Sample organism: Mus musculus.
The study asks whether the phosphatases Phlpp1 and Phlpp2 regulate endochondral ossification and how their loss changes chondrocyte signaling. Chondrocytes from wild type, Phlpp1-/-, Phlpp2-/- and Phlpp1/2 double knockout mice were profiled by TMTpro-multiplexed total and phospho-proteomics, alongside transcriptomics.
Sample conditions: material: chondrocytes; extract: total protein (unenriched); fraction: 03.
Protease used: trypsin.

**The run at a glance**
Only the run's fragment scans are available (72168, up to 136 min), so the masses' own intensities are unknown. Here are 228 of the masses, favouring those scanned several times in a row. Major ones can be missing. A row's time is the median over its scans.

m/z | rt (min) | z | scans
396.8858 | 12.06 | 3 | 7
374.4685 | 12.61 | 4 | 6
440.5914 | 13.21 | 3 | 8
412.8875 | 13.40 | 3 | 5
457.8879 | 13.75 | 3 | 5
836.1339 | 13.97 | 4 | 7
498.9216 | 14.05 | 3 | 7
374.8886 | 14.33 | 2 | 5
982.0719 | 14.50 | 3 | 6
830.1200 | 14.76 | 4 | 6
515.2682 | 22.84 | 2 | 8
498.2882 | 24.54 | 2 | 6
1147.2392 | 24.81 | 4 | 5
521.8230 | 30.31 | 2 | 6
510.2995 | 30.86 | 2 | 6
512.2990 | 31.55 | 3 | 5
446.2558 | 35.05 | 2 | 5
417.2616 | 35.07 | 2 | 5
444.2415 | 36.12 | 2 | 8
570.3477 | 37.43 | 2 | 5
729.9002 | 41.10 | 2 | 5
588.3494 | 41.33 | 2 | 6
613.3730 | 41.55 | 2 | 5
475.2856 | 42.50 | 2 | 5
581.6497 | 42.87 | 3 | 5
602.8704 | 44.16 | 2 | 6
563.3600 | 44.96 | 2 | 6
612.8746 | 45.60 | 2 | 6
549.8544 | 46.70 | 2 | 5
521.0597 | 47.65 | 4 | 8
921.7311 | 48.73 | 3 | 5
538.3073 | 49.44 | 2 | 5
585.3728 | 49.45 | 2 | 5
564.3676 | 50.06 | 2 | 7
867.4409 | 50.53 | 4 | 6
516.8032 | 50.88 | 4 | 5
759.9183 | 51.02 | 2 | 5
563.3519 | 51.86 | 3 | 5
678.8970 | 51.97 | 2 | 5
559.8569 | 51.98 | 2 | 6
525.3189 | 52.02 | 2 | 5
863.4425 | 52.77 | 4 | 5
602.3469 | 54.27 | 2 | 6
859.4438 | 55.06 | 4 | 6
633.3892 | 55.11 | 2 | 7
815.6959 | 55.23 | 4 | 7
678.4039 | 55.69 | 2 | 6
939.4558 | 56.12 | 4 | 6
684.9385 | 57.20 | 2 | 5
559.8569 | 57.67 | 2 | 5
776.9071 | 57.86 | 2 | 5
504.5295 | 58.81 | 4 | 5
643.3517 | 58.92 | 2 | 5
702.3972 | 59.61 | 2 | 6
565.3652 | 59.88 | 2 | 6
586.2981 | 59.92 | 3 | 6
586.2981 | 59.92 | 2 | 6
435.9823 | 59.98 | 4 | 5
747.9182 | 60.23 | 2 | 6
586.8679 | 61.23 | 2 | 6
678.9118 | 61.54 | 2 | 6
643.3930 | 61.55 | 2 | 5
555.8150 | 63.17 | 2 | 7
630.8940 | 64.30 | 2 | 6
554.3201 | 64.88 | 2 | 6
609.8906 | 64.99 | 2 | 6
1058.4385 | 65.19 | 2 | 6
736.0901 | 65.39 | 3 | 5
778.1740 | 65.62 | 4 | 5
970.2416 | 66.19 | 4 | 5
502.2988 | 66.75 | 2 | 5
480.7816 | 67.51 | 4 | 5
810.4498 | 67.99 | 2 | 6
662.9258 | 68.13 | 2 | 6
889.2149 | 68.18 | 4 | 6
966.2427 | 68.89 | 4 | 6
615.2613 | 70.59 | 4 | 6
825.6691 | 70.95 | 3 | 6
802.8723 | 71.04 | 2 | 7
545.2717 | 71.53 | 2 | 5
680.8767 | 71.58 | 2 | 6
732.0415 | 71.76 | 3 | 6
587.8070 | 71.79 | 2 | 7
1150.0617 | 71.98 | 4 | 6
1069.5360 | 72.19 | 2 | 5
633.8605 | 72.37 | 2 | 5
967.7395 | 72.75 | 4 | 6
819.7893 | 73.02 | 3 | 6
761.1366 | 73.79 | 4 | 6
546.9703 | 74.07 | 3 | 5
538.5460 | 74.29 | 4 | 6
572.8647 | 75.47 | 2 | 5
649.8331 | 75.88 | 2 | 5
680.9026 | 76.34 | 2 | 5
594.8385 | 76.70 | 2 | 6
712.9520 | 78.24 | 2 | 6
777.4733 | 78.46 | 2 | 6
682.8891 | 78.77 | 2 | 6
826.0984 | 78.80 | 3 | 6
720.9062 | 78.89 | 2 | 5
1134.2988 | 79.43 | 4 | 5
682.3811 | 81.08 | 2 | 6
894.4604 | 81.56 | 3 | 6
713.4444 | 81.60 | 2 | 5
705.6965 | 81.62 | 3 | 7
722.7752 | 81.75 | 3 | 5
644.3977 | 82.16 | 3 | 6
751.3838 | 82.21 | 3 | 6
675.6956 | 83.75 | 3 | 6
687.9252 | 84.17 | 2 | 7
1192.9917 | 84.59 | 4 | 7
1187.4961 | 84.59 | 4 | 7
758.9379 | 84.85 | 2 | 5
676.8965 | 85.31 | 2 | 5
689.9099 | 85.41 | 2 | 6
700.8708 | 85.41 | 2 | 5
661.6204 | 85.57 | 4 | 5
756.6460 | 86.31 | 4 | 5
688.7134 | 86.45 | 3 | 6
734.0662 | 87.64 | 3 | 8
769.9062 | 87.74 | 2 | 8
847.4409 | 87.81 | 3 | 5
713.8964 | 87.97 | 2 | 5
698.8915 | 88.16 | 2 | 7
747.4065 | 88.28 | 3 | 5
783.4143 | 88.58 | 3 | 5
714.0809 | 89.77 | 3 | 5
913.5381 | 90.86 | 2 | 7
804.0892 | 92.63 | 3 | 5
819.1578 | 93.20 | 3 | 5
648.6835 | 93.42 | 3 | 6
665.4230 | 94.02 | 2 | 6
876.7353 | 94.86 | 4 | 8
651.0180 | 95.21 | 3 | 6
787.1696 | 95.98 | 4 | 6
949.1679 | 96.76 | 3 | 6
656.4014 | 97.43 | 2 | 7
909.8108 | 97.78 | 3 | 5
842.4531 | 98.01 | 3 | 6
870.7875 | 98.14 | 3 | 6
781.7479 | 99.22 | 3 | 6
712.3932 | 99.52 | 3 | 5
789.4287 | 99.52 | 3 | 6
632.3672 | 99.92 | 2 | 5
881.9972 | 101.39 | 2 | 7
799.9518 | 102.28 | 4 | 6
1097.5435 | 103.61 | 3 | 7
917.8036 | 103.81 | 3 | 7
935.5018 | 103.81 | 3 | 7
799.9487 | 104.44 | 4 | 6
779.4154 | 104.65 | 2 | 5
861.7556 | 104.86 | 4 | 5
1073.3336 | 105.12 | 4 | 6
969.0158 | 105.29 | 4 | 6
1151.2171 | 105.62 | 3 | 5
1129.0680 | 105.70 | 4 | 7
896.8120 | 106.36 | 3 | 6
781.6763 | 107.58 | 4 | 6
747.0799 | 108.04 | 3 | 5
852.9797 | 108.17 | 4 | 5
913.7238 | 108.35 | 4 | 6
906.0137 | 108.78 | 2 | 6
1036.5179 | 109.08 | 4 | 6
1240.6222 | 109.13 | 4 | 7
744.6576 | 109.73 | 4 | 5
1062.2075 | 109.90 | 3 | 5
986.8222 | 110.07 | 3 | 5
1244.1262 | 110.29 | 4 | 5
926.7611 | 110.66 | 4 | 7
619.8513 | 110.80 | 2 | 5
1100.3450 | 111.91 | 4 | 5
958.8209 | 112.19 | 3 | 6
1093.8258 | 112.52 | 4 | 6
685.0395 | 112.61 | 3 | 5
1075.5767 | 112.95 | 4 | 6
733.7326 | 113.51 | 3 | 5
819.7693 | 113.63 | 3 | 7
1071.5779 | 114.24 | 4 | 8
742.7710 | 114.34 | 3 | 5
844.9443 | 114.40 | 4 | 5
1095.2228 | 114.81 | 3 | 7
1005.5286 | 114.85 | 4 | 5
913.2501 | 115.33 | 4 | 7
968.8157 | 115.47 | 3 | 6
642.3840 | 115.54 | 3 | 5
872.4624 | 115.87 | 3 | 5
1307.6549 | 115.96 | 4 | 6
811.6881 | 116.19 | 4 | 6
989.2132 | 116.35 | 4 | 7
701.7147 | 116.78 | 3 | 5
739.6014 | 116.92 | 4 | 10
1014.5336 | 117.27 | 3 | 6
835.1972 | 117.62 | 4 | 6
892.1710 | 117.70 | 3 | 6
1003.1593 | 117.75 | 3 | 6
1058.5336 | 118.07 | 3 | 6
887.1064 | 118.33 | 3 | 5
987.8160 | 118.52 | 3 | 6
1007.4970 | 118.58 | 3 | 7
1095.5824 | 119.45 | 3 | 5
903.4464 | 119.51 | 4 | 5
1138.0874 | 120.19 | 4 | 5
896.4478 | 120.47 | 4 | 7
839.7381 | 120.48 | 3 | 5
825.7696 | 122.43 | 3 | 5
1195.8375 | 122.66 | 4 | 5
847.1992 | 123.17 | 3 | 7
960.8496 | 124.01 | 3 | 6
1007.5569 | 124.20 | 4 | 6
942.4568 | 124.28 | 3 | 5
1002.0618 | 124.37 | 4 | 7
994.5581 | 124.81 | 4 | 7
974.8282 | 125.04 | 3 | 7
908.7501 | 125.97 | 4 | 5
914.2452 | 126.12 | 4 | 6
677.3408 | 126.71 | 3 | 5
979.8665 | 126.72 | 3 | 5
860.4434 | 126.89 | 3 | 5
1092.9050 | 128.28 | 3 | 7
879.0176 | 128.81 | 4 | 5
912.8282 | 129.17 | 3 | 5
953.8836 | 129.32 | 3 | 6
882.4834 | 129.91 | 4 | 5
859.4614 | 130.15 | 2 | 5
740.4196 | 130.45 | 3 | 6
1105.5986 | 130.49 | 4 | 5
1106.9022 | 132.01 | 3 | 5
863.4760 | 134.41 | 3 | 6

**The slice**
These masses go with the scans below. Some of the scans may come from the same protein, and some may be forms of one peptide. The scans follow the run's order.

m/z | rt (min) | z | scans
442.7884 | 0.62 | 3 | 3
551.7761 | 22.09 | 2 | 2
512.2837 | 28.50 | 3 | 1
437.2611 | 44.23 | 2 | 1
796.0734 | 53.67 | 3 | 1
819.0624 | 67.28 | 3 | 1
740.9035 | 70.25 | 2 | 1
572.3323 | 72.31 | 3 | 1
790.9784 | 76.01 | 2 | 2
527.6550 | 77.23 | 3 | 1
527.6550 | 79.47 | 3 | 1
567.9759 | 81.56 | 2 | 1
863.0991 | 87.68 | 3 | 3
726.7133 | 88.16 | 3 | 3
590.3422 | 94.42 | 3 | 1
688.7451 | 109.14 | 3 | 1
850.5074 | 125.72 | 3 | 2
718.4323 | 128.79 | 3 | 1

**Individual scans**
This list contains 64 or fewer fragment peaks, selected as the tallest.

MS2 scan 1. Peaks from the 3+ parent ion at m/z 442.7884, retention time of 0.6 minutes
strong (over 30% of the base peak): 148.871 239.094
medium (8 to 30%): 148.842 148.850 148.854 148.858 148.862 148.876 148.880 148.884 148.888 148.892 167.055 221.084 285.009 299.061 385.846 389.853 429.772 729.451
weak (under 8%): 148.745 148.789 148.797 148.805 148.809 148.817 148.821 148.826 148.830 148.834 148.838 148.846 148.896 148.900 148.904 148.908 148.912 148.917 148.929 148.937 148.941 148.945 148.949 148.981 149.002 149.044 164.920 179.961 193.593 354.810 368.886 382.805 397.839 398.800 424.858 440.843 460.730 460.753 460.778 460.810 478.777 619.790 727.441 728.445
Leading candidate: none found

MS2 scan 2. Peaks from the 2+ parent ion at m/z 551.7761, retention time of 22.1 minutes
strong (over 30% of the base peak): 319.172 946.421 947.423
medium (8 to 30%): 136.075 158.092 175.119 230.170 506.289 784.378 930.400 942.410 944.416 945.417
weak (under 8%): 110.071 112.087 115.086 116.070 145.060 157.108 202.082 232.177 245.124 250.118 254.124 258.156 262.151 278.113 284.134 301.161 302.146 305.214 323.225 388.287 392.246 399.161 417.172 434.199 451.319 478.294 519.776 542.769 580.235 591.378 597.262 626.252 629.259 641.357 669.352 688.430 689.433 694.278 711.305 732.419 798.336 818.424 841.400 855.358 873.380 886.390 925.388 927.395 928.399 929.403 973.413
Leading candidate: (tmtpro)-SNYDGSR [high]
Protein: Receptor-type tyrosine-protein phosphatase eta (Ptprj, Q64455)
Peaks accounted for: [(175.119, "y1"), (262.151, "y2"), (319.172, "y3"), (434.199, "y4"), (597.262, "y5"), (711.305, "y6"), (392.246, "b1"), (506.289, "b2"), (669.352, "b3"), (784.378, "b4"), (841.400, "b5"), (157.108, "y1-H2O"), (158.092, "y1-NH3"), (245.124, "y2-NH3"), (301.161, "y3-H2O"), (302.146, "y3-NH3"), (417.172, "y4-NH3"), (580.235, "y5-NH3"), (694.278, "y6-NH3"), (478.294, "a2"), (641.357, "a3"), (542.769, "precursor-H2O(2+)"), (145.060, "internal-GS"), (250.118, "internal-NY-CO"), (278.113, "internal-NY"), (112.087, "immonium R-NH3"), (136.075, "immonium Y"), (305.214, "tag ion")]

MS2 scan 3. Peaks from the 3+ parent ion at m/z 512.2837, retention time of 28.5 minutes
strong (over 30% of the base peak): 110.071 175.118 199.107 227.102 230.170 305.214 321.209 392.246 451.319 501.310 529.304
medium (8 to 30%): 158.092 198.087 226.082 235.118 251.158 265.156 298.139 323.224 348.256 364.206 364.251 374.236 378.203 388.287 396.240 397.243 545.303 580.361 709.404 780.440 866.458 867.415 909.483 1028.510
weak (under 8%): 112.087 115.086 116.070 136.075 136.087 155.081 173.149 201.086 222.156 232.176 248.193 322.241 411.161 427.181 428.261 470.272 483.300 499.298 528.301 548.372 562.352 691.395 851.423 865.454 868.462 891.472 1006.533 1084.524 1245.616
Leading candidate: (tmtpro)-SHPEAEEK(tmtpro) [high]
Protein: PHD finger protein 21A (Phf21a, Q6ZPK0)
Peaks accounted for: [(451.319, "y1"), (580.361, "y2"), (709.404, "y3"), (780.440, "y4"), (909.483, "y5"), (1006.533, "y6"), (392.246, "b1"), (529.304, "b2"), (265.156, "b2(2+)"), (378.203, "b4(2+)"), (1084.524, "b7"), (562.352, "y2-H2O"), (691.395, "y3-H2O"), (891.472, "y5-H2O"), (364.251, "a1"), (501.310, "a2"), (199.107, "internal-PE-CO"), (201.086, "internal-EA"), (227.102, "internal-PE"), (235.118, "internal-HP"), (298.139, "internal-PEA"), (427.181, "internal-PEAE"), (110.071, "immonium H"), (305.214, "tag ion")]

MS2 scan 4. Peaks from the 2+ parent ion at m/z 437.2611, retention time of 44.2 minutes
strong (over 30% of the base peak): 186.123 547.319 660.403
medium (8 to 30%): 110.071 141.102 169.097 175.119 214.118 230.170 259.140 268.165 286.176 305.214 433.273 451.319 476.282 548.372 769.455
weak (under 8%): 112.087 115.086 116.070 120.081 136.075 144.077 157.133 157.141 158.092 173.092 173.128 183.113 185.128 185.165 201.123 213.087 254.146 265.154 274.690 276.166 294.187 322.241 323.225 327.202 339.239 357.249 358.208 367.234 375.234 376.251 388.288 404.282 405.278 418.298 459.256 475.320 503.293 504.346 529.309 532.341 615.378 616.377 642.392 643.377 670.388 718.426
Leading candidate: NVLATVTR [high]
Protein: Y+L amino acid transporter 2 (Slc7a6, Q8BGK6)
Peaks accounted for: [(175.119, "y1"), (276.166, "y2"), (375.234, "y3"), (476.282, "y4"), (547.319, "y5"), (660.403, "y6"), (214.118, "b2"), (327.202, "b3"), (158.092, "y1-NH3"), (259.140, "y2-NH3"), (358.208, "y3-NH3"), (459.256, "y4-NH3"), (529.309, "y5-H2O"), (642.392, "y6-H2O"), (643.377, "y6-NH3"), (186.123, "a2"), (157.133, "internal-LA-CO"), (173.092, "internal-AT"), (173.128, "internal-TV-CO"), (183.113, "internal-TV-H2O"), (185.128, "internal-LA"), (201.123, "internal-TV"), (268.165, "internal-LAT-H2O"), (286.176, "internal-LAT"), (112.087, "immonium R-NH3")]

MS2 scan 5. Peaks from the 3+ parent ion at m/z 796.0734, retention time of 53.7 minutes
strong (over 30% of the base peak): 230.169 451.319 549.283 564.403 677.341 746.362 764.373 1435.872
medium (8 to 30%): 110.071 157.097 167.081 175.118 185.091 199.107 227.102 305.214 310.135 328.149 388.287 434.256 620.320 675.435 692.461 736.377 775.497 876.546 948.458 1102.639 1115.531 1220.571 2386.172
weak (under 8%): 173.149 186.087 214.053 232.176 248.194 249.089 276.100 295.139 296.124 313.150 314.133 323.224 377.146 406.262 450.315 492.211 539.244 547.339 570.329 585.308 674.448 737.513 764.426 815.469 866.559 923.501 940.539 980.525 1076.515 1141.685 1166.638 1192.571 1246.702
Leading candidate: (tmtpro)-EDAGSPSQGSPETM(ox)QLK(tmtpro) [high]
Protein: Y+L amino acid transporter 2 (Slc7a6, Q8BGK6)
Peaks accounted for: [(451.319, "y1"), (564.403, "y2"), (692.461, "y3"), (940.539, "y5"), (1166.638, "y7"), (434.256, "b1"), (549.283, "b2"), (620.320, "b3"), (677.341, "b4"), (764.373, "b5"), (948.458, "b7"), (1076.515, "b8"), (1220.571, "b10"), (674.448, "y3-H2O"), (675.435, "y3-NH3"), (775.497, "y4-CH4SO"), (876.546, "y5-CH4SO"), (1102.639, "y7-CH4SO"), (1246.702, "y9-CH4SO"), (746.362, "b5-H2O"), (1115.531, "b9-H2O"), (406.262, "a1"), (736.377, "a5"), (1192.571, "a10"), (157.097, "internal-SP-CO"), (167.081, "internal-SP-H2O"), (185.091, "internal-SP"), (186.087, "internal-QG"), (199.107, "internal-PE-CO"), (227.102, "internal-PE"), (249.089, "internal-TM(ox)"), (276.100, "internal-M(ox)Q"), (295.139, "internal-PSQ-H2O"), (296.124, "internal-SPE-H2O"), (313.150, "internal-PSQ"), (314.133, "internal-SPE"), (328.149, "internal-PET"), (377.146, "internal-TM(ox)Q"), (305.214, "tag ion")]

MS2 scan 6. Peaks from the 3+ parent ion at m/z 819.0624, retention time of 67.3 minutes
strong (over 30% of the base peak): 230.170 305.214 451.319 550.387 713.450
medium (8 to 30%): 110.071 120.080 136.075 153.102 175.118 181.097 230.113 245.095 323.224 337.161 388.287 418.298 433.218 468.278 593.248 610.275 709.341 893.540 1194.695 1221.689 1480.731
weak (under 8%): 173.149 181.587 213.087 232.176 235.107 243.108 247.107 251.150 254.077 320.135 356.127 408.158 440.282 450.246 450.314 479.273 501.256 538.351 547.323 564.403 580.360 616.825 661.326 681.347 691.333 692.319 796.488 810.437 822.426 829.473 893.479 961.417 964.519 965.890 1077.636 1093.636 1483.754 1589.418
Leading candidate: QAHLC(cam)VLASNC(cam)DEPM(ox)YVK(tmtpro) [medium]; else QAHLC(cam)VLASNC(cam)DEP(ox)MYVK(tmtpro) [very low]
Too few site-determining ions to place the modification firmly.
Protein: Small ribosomal subunit protein eS12 (Rps12, P63323)
Fragments explained for the first candidate: [(451.319, "y1"), (550.387, "y2"), (713.450, "y3"), (479.273, "y5(2+)"), (337.161, "b3"), (450.246, "b4"), (610.275, "b5"), (709.341, "b6"), (822.426, "b7"), (796.488, "y4-CH4SO"), (893.540, "y5-CH4SO"), (320.135, "b3-NH3"), (433.218, "b4-NH3"), (593.248, "b5-NH3"), (691.333, "b6-H2O"), (692.319, "b6-NH3"), (681.347, "a6"), (245.095, "internal-PM(ox)"), (251.150, "internal-HL"), (408.158, "internal-PM(ox)Y"), (110.071, "immonium H"), (136.075, "immonium Y"), (305.214, "tag ion")]

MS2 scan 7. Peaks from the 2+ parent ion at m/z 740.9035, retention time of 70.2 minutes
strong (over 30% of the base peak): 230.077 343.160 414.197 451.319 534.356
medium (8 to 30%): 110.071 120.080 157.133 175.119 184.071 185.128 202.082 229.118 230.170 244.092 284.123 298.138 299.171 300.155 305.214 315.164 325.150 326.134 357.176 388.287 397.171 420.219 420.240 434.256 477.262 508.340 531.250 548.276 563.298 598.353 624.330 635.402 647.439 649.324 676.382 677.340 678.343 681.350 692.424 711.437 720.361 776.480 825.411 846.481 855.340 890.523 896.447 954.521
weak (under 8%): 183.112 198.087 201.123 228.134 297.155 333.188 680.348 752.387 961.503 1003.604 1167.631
Leading candidate: NDIAINELM(ox)K(tmtpro) [high]
Protein: 26S proteasome non-ATPase regulatory subunit 7 (Psmd7, P26516)
Peaks accounted for: [(451.319, "y1"), (598.353, "y2"), (711.437, "y3"), (954.521, "y5"), (230.077, "b2"), (343.160, "b3"), (414.197, "b4"), (534.356, "y2-CH4SO"), (647.439, "y3-CH4SO"), (776.480, "y4-CH4SO"), (890.523, "y5-CH4SO"), (1003.604, "y6-CH4SO"), (325.150, "b3-H2O"), (326.134, "b3-NH3"), (397.171, "b4-NH3"), (202.082, "a2"), (315.164, "a3"), (299.171, "internal-AIN"), (300.155, "internal-DIA"), (357.176, "internal-INE"), (305.214, "tag ion")]

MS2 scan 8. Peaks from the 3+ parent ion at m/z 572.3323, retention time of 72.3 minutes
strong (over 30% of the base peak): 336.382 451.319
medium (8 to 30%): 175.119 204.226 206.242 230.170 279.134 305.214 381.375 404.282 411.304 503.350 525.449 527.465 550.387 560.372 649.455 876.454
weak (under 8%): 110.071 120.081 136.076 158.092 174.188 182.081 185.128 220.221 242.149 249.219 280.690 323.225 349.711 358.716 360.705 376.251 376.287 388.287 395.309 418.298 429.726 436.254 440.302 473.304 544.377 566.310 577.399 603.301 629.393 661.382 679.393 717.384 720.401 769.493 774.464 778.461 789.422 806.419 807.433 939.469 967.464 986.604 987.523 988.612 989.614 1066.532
Leading candidate: (tmtpro)-VVGC(cam)SC(cam)VVVK(tmtpro) [high]
Protein: Small ribosomal subunit protein eS12 (Rps12, P63323)
Peaks accounted for: [(451.319, "y1"), (550.387, "y2"), (649.455, "y3"), (404.282, "b1"), (503.350, "b2"), (560.372, "b3"), (720.401, "b4"), (807.433, "b5"), (967.464, "b6"), (1066.532, "b7"), (789.422, "b5-H2O"), (376.287, "a1"), (939.469, "a6"), (305.214, "tag ion")]

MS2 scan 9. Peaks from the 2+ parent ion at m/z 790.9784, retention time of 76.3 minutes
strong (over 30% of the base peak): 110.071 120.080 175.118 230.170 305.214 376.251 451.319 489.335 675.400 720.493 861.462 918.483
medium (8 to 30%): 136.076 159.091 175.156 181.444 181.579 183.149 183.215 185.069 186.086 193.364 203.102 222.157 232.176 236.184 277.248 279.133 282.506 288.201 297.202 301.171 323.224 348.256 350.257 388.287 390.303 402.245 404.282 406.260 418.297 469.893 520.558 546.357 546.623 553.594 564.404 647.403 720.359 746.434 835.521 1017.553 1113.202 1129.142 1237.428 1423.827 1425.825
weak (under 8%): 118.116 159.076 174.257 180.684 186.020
Leading candidate: (tmtpro)-ALGEAN(deam)GVLK(tmtpro) [high]
Protein: Transmembrane protein 214 (Tmem214, Q8BM55)
Peaks accounted for: [(451.319, "y1"), (564.404, "y2"), (720.493, "y4"), (835.521, "y5"), (376.251, "b1"), (489.335, "b2"), (546.357, "b3"), (675.400, "b4"), (746.434, "b5"), (861.462, "b6"), (918.483, "b7"), (1017.553, "b8"), (348.256, "a1"), (647.403, "a4"), (305.214, "tag ion")]

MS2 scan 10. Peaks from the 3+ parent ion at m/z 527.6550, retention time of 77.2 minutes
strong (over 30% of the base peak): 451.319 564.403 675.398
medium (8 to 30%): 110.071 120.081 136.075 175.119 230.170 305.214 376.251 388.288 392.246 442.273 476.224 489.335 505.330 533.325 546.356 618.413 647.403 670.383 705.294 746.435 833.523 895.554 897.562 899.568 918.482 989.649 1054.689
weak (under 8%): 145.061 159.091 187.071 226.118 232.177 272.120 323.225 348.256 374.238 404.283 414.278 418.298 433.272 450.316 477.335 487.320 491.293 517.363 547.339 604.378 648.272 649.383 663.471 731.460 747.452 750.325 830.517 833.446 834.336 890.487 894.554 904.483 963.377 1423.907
The same neutral mass as scan 9, at another charge. The peaks in common include that scan's b1, b2, b3, b4, b5, b7, y1 and y2.
Leading candidate: (tmtpro)-ALGEAN(deam)GVLK(tmtpro) [fairly high]
Protein: Transmembrane protein 214 (Tmem214, Q8BM55)
Peaks accounted for: [(451.319, "y1"), (564.403, "y2"), (663.471, "y3"), (376.251, "b1"), (489.335, "b2"), (546.356, "b3"), (675.398, "b4"), (746.435, "b5"), (918.482, "b7"), (348.256, "a1"), (647.403, "a4"), (890.487, "a7"), (187.071, "internal-GE"), (305.214, "tag ion")]

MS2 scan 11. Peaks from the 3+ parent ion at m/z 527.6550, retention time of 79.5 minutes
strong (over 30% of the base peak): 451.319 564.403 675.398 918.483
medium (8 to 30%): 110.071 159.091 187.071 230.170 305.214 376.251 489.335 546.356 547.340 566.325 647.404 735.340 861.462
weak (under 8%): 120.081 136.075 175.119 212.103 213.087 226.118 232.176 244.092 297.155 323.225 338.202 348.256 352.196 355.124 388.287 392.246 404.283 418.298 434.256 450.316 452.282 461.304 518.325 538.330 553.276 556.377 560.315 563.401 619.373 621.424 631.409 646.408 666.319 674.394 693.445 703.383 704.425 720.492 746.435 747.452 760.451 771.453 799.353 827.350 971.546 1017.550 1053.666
The same precursor as scan 10, but 2 min later. Shared peaks include scan 10's b1, b2, b3, b4, b5, b7, y1 and y2.
Leading candidate: (tmtpro)-ALGEAN(deam)GVLK(tmtpro) [high]
Protein: Transmembrane protein 214 (Tmem214, Q8BM55)
Peaks accounted for: [(451.319, "y1"), (564.403, "y2"), (720.492, "y4"), (376.251, "b1"), (489.335, "b2"), (546.356, "b3"), (675.398, "b4"), (746.435, "b5"), (861.462, "b6"), (918.483, "b7"), (1017.550, "b8"), (348.256, "a1"), (647.404, "a4"), (187.071, "internal-GE"), (244.092, "internal-AN(deam)G"), (305.214, "tag ion")]

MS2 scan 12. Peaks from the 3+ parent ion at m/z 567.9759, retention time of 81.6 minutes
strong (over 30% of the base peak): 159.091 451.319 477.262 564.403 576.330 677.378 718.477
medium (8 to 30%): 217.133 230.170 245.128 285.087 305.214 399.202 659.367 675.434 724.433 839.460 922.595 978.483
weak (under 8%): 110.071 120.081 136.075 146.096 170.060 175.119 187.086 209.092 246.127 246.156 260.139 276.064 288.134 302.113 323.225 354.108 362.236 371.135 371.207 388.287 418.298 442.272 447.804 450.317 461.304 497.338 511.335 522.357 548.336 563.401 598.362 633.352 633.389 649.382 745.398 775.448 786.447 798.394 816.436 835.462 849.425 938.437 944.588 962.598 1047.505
Leading candidate: (tmtpro)-GDVTWDC(cam)IK(tmtpro) [high]
Protein: Transmembrane protein 214 (Tmem214, Q8BM55)
Peaks accounted for: [(451.319, "y1"), (564.403, "y2"), (724.433, "y3"), (839.460, "y4"), (362.236, "b1"), (477.262, "b2"), (576.330, "b3"), (677.378, "b4"), (978.483, "b6"), (659.367, "b4-H2O"), (548.336, "a3"), (649.382, "a4"), (260.139, "internal-TW-CO"), (276.064, "internal-DC(cam)"), (288.134, "internal-TW"), (302.113, "internal-WD"), (159.091, "immonium W"), (305.214, "tag ion")]

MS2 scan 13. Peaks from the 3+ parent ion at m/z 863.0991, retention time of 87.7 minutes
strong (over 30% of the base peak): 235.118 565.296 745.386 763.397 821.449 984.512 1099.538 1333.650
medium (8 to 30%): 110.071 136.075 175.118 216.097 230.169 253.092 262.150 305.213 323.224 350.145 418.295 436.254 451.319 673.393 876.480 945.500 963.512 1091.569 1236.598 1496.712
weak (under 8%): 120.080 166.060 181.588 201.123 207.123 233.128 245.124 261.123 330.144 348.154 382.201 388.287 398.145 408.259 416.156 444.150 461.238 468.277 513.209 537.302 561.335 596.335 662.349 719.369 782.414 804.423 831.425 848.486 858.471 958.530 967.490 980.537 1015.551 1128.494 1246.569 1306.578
Leading candidate: (tmtpro)-MEPTLSQYPHDYPYSLVSR [high]
Protein: Transmembrane protein 214 (Tmem214, Q8BM55)
Peaks accounted for: [(175.118, "y1"), (262.150, "y2"), (561.335, "y5"), (821.449, "y7"), (984.512, "y8"), (1099.538, "y9"), (1236.598, "y10"), (1333.650, "y11"), (1496.712, "y12"), (436.254, "b1"), (565.296, "b2"), (662.349, "b3"), (763.397, "b4"), (876.480, "b5"), (963.512, "b6"), (1091.569, "b7"), (245.124, "y2-NH3"), (804.423, "y7-NH3"), (967.490, "y8-NH3"), (745.386, "b4-H2O"), (858.471, "b5-H2O"), (945.500, "b6-H2O"), (408.259, "a1"), (537.302, "a2"), (848.486, "a5"), (201.123, "internal-LS"), (207.123, "internal-PH-CO"), (216.097, "internal-SQ"), (233.128, "internal-YP-CO"), (235.118, "internal-PH"), (253.092, "internal-HD"), (261.123, "internal-YP"), (330.144, "internal-PYS-H2O"), (348.154, "internal-PYS"), (350.145, "internal-PHD"), (416.156, "internal-HDY"), (461.238, "internal-PYSL"), (513.209, "internal-YPHD"), (110.071, "immonium H"), (136.075, "immonium Y"), (305.213, "tag ion")]

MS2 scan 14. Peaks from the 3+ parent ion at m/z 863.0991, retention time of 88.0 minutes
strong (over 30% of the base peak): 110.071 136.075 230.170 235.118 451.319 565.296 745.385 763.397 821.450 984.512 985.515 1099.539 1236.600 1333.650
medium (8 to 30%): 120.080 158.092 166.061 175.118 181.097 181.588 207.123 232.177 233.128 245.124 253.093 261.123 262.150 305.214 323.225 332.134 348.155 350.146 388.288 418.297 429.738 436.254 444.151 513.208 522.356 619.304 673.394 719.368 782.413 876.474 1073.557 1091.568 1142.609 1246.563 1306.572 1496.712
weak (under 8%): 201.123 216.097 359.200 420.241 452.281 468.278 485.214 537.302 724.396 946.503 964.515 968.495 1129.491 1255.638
Same precursor as scan 13 and at about the same time. Shared peaks include scan 13's y1, y2, y7, y8, y9, y10, y11 and y12.
Leading candidate: (tmtpro)-MEPTLSQYPHDYPYSLVSR [high]
Protein: Transmembrane protein 214 (Tmem214, Q8BM55)
Peaks accounted for: [(175.118, "y1"), (262.150, "y2"), (724.396, "y6"), (821.450, "y7"), (984.512, "y8"), (1099.539, "y9"), (1236.600, "y10"), (1333.650, "y11"), (1496.712, "y12"), (436.254, "b1"), (565.296, "b2"), (763.397, "b4"), (876.474, "b5"), (1091.568, "b7"), (158.092, "y1-NH3"), (245.124, "y2-NH3"), (745.385, "b4-H2O"), (1073.557, "b7-H2O"), (537.302, "a2"), (201.123, "internal-LS"), (207.123, "internal-PH-CO"), (216.097, "internal-SQ"), (233.128, "internal-YP-CO"), (235.118, "internal-PH"), (253.093, "internal-HD"), (261.123, "internal-YP"), (348.155, "internal-PYS"), (350.146, "internal-PHD"), (513.208, "internal-YPHD"), (110.071, "immonium H"), (136.075, "immonium Y"), (305.214, "tag ion"), (985.515, "y8 iso1")]

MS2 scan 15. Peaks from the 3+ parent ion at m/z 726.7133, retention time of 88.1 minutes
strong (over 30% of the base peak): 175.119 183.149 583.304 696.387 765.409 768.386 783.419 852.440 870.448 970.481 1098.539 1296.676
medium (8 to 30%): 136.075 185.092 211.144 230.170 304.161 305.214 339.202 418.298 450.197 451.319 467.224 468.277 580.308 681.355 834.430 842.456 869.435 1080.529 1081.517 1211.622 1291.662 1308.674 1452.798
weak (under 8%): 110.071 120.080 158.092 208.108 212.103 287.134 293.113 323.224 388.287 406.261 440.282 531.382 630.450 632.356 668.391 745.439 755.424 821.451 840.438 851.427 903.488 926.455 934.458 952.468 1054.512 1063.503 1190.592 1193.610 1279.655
Leading candidate: (tmtpro)-YDLSSPIQTTSTLYER [high]
Protein: Transmembrane protein 214 (Tmem214, Q8BM55)
Peaks accounted for: [(175.119, "y1"), (304.161, "y2"), (467.224, "y3"), (580.308, "y4"), (681.355, "y5"), (768.386, "y6"), (869.435, "y7"), (970.481, "y8"), (1098.539, "y9"), (1211.622, "y10"), (1308.674, "y11"), (468.277, "b1"), (583.304, "b2"), (696.387, "b3"), (783.419, "b4"), (870.448, "b5"), (158.092, "y1-NH3"), (287.134, "y2-NH3"), (450.197, "y3-NH3"), (851.427, "y7-H2O"), (952.468, "y8-H2O"), (1080.529, "y9-H2O"), (1081.517, "y9-NH3"), (1193.610, "y10-H2O"), (765.409, "b4-H2O"), (852.440, "b5-H2O"), (440.282, "a1"), (668.391, "a3"), (755.424, "a4"), (842.456, "a5"), (183.149, "internal-PI-CO"), (185.092, "internal-SP"), (211.144, "internal-PI"), (293.113, "internal-YE"), (339.202, "internal-PIQ"), (136.075, "immonium Y"), (305.214, "tag ion")]

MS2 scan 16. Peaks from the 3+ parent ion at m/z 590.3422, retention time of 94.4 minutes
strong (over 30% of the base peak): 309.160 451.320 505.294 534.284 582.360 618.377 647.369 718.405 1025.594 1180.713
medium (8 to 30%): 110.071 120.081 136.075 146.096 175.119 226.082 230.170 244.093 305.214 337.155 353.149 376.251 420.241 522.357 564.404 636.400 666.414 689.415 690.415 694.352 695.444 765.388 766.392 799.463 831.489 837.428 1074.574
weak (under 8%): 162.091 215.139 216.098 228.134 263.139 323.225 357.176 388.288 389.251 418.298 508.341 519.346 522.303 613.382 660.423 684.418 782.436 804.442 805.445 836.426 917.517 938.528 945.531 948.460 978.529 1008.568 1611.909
Leading candidate: (tmtpro)-NDIAINELMK(tmtpro) [high]
Protein: 26S proteasome non-ATPase regulatory subunit 7 (Psmd7, P26516)
Peaks accounted for: [(451.320, "y1"), (582.360, "y2"), (695.444, "y3"), (938.528, "y5"), (618.377, "y8(2+)"), (534.284, "b2"), (647.369, "b3"), (718.405, "b4"), (831.489, "b5"), (945.531, "b6"), (1074.574, "b7"), (690.415, "a4"), (357.176, "internal-INE"), (305.214, "tag ion")]

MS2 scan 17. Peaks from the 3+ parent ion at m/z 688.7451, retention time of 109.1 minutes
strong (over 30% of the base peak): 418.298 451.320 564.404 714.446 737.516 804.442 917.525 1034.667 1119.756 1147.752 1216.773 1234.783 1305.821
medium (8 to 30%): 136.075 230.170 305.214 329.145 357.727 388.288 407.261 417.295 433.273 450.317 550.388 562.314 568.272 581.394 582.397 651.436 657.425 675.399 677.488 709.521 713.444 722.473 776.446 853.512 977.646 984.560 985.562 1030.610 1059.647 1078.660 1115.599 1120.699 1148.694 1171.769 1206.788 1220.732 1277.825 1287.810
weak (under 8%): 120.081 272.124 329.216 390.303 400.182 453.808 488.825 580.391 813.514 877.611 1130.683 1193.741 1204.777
Leading candidate: (tmtpro)-QELELLNNELLK(tmtpro) [high]
Protein: Angiopoietin-related protein 2 (Angptl2, Q9R045)
Peaks accounted for: [(451.320, "y1"), (564.404, "y2"), (677.488, "y3"), (433.273, "b1"), (562.314, "b2"), (675.399, "b3"), (804.442, "b4"), (917.525, "b5"), (1030.610, "b6"), (1130.683, "y7-NH3"), (776.446, "a4"), (305.214, "tag ion")]

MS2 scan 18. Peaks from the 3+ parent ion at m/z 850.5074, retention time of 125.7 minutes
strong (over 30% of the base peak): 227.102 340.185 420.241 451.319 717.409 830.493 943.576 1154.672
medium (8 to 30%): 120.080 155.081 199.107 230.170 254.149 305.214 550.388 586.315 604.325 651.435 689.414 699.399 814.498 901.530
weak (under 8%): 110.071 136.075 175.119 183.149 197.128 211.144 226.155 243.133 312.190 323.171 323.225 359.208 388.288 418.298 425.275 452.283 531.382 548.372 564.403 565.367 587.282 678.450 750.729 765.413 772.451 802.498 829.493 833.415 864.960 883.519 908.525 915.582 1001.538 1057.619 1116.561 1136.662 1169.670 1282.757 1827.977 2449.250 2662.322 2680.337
Leading candidate: (tmtpro)-DPSILIPELIPGVSYTVK(tmtpro) [high]
Protein: Receptor-type tyrosine-protein phosphatase eta (Ptprj, Q64455)
Peaks accounted for: [(451.319, "y1"), (550.388, "y2"), (651.435, "y3"), (814.498, "y4"), (901.530, "y5"), (1057.619, "y7"), (1154.672, "y8"), (420.241, "b1"), (604.325, "b3"), (717.409, "b4"), (830.493, "b5"), (943.576, "b6"), (1169.670, "b8"), (1282.757, "b9"), (883.519, "y5-H2O"), (1136.662, "y8-H2O"), (586.315, "b3-H2O"), (699.399, "b4-H2O"), (689.414, "a4"), (802.498, "a5"), (915.582, "a6"), (155.081, "internal-PG"), (183.149, "internal-IP-CO"), (199.107, "internal-PE-CO"), (211.144, "internal-IP"), (227.102, "internal-PE"), (243.133, "internal-EL"), (254.149, "internal-PGV"), (340.185, "internal-IPE"), (136.075, "immonium Y"), (305.214, "tag ion")]

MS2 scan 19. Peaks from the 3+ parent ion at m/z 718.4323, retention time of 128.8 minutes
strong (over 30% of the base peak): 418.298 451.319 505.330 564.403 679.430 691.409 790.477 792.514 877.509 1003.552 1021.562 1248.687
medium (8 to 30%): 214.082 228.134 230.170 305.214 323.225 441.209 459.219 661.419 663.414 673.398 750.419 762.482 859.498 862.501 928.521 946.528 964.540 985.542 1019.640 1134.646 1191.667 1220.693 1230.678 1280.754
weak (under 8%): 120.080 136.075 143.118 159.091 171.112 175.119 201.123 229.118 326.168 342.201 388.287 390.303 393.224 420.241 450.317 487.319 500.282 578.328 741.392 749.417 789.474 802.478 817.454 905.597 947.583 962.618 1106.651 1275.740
Leading candidate: (tmtpro)-LSWVSSGLGGLLDLK(tmtpro) [high]
Protein: Interleukin-6 receptor subunit beta (Il6st, Q00560)
Peaks accounted for: [(451.319, "y1"), (564.403, "y2"), (679.430, "y3"), (792.514, "y4"), (905.597, "y5"), (962.618, "y6"), (1019.640, "y7"), (418.298, "b1"), (505.330, "b2"), (691.409, "b3"), (790.477, "b4"), (877.509, "b5"), (964.540, "b6"), (1021.562, "b7"), (1134.646, "b8"), (1191.667, "b9"), (1248.687, "b10"), (661.419, "y3-H2O"), (487.319, "b2-H2O"), (673.398, "b3-H2O"), (859.498, "b5-H2O"), (946.528, "b6-H2O"), (1003.552, "b7-H2O"), (1230.678, "b10-H2O"), (390.303, "a1"), (663.414, "a3"), (762.482, "a4"), (1106.651, "a8"), (1220.693, "a10"), (143.118, "internal-GL-CO"), (171.112, "internal-GL"), (201.123, "internal-LD-CO"), (228.134, "internal-GLG"), (229.118, "internal-LD"), (342.201, "internal-LLD"), (159.091, "immonium W"), (305.214, "tag ion")]

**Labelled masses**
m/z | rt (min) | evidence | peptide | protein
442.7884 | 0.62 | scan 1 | not assigned | -
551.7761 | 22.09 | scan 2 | (tmtpro)-SNYDGSR | Ptprj
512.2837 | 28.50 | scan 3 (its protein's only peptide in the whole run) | (tmtpro)-SHPEAEEK(tmtpro) | Phf21a (rests on one peptide)
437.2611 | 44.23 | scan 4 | NVLATVTR | Slc7a6
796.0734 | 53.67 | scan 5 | (tmtpro)-EDAGSPSQGSPETM(ox)QLK(tmtpro) | Slc7a6
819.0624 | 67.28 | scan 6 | QAHLC(cam)VLASNC(cam)DEPM(ox)YVK(tmtpro) (site uncertain) | Rps12
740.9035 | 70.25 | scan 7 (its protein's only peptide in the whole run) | NDIAINELM(ox)K(tmtpro) | Psmd7 (rests on one peptide)
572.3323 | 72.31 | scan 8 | (tmtpro)-VVGC(cam)SC(cam)VVVK(tmtpro) | Rps12
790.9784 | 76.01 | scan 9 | (tmtpro)-ALGEAN(deam)GVLK(tmtpro) | Tmem214
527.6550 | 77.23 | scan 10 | (tmtpro)-ALGEAN(deam)GVLK(tmtpro) | Tmem214
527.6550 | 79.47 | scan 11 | (tmtpro)-ALGEAN(deam)GVLK(tmtpro) | Tmem214
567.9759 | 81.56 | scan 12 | (tmtpro)-GDVTWDC(cam)IK(tmtpro) | Tmem214
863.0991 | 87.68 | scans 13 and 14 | (tmtpro)-MEPTLSQYPHDYPYSLVSR | Tmem214
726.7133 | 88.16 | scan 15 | (tmtpro)-YDLSSPIQTTSTLYER | Tmem214
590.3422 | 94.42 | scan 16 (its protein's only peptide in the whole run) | (tmtpro)-NDIAINELMK(tmtpro) | Psmd7 (rests on one peptide)
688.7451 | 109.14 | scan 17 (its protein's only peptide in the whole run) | (tmtpro)-QELELLNNELLK(tmtpro) | Angptl2 (rests on one peptide)
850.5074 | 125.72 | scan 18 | (tmtpro)-DPSILIPELIPGVSYTVK(tmtpro) | Ptprj
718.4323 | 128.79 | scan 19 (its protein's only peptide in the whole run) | (tmtpro)-LSWVSSGLGGLLDLK(tmtpro) | Il6st (rests on one peptide)

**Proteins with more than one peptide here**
- Scans 2 and 18: 2 peptides of Receptor-type tyrosine-protein phosphatase eta (Ptprj, Q64455). These scans cover residues 290-296 and 580-597 of its 1238 residues.
- Scans 4 and 5: 2 peptides of Y+L amino acid transporter 2 (Slc7a6, Q8BGK6). These scans cover residues 26-42 and 482-489 of its 515 residues.
- Scans 6 and 8: 2 peptides of Small ribosomal subunit protein eS12 (Rps12, P63323). These scans cover residues 46-63 and 103-112 of its 132 residues.
- Scans 9, 10, 11, 12, 13, 14 and 15: 4 peptides of Transmembrane protein 214 (Tmem214, Q8BM55). These scans cover residues 37-62, 158-176 and 647-655 of its 687 residues.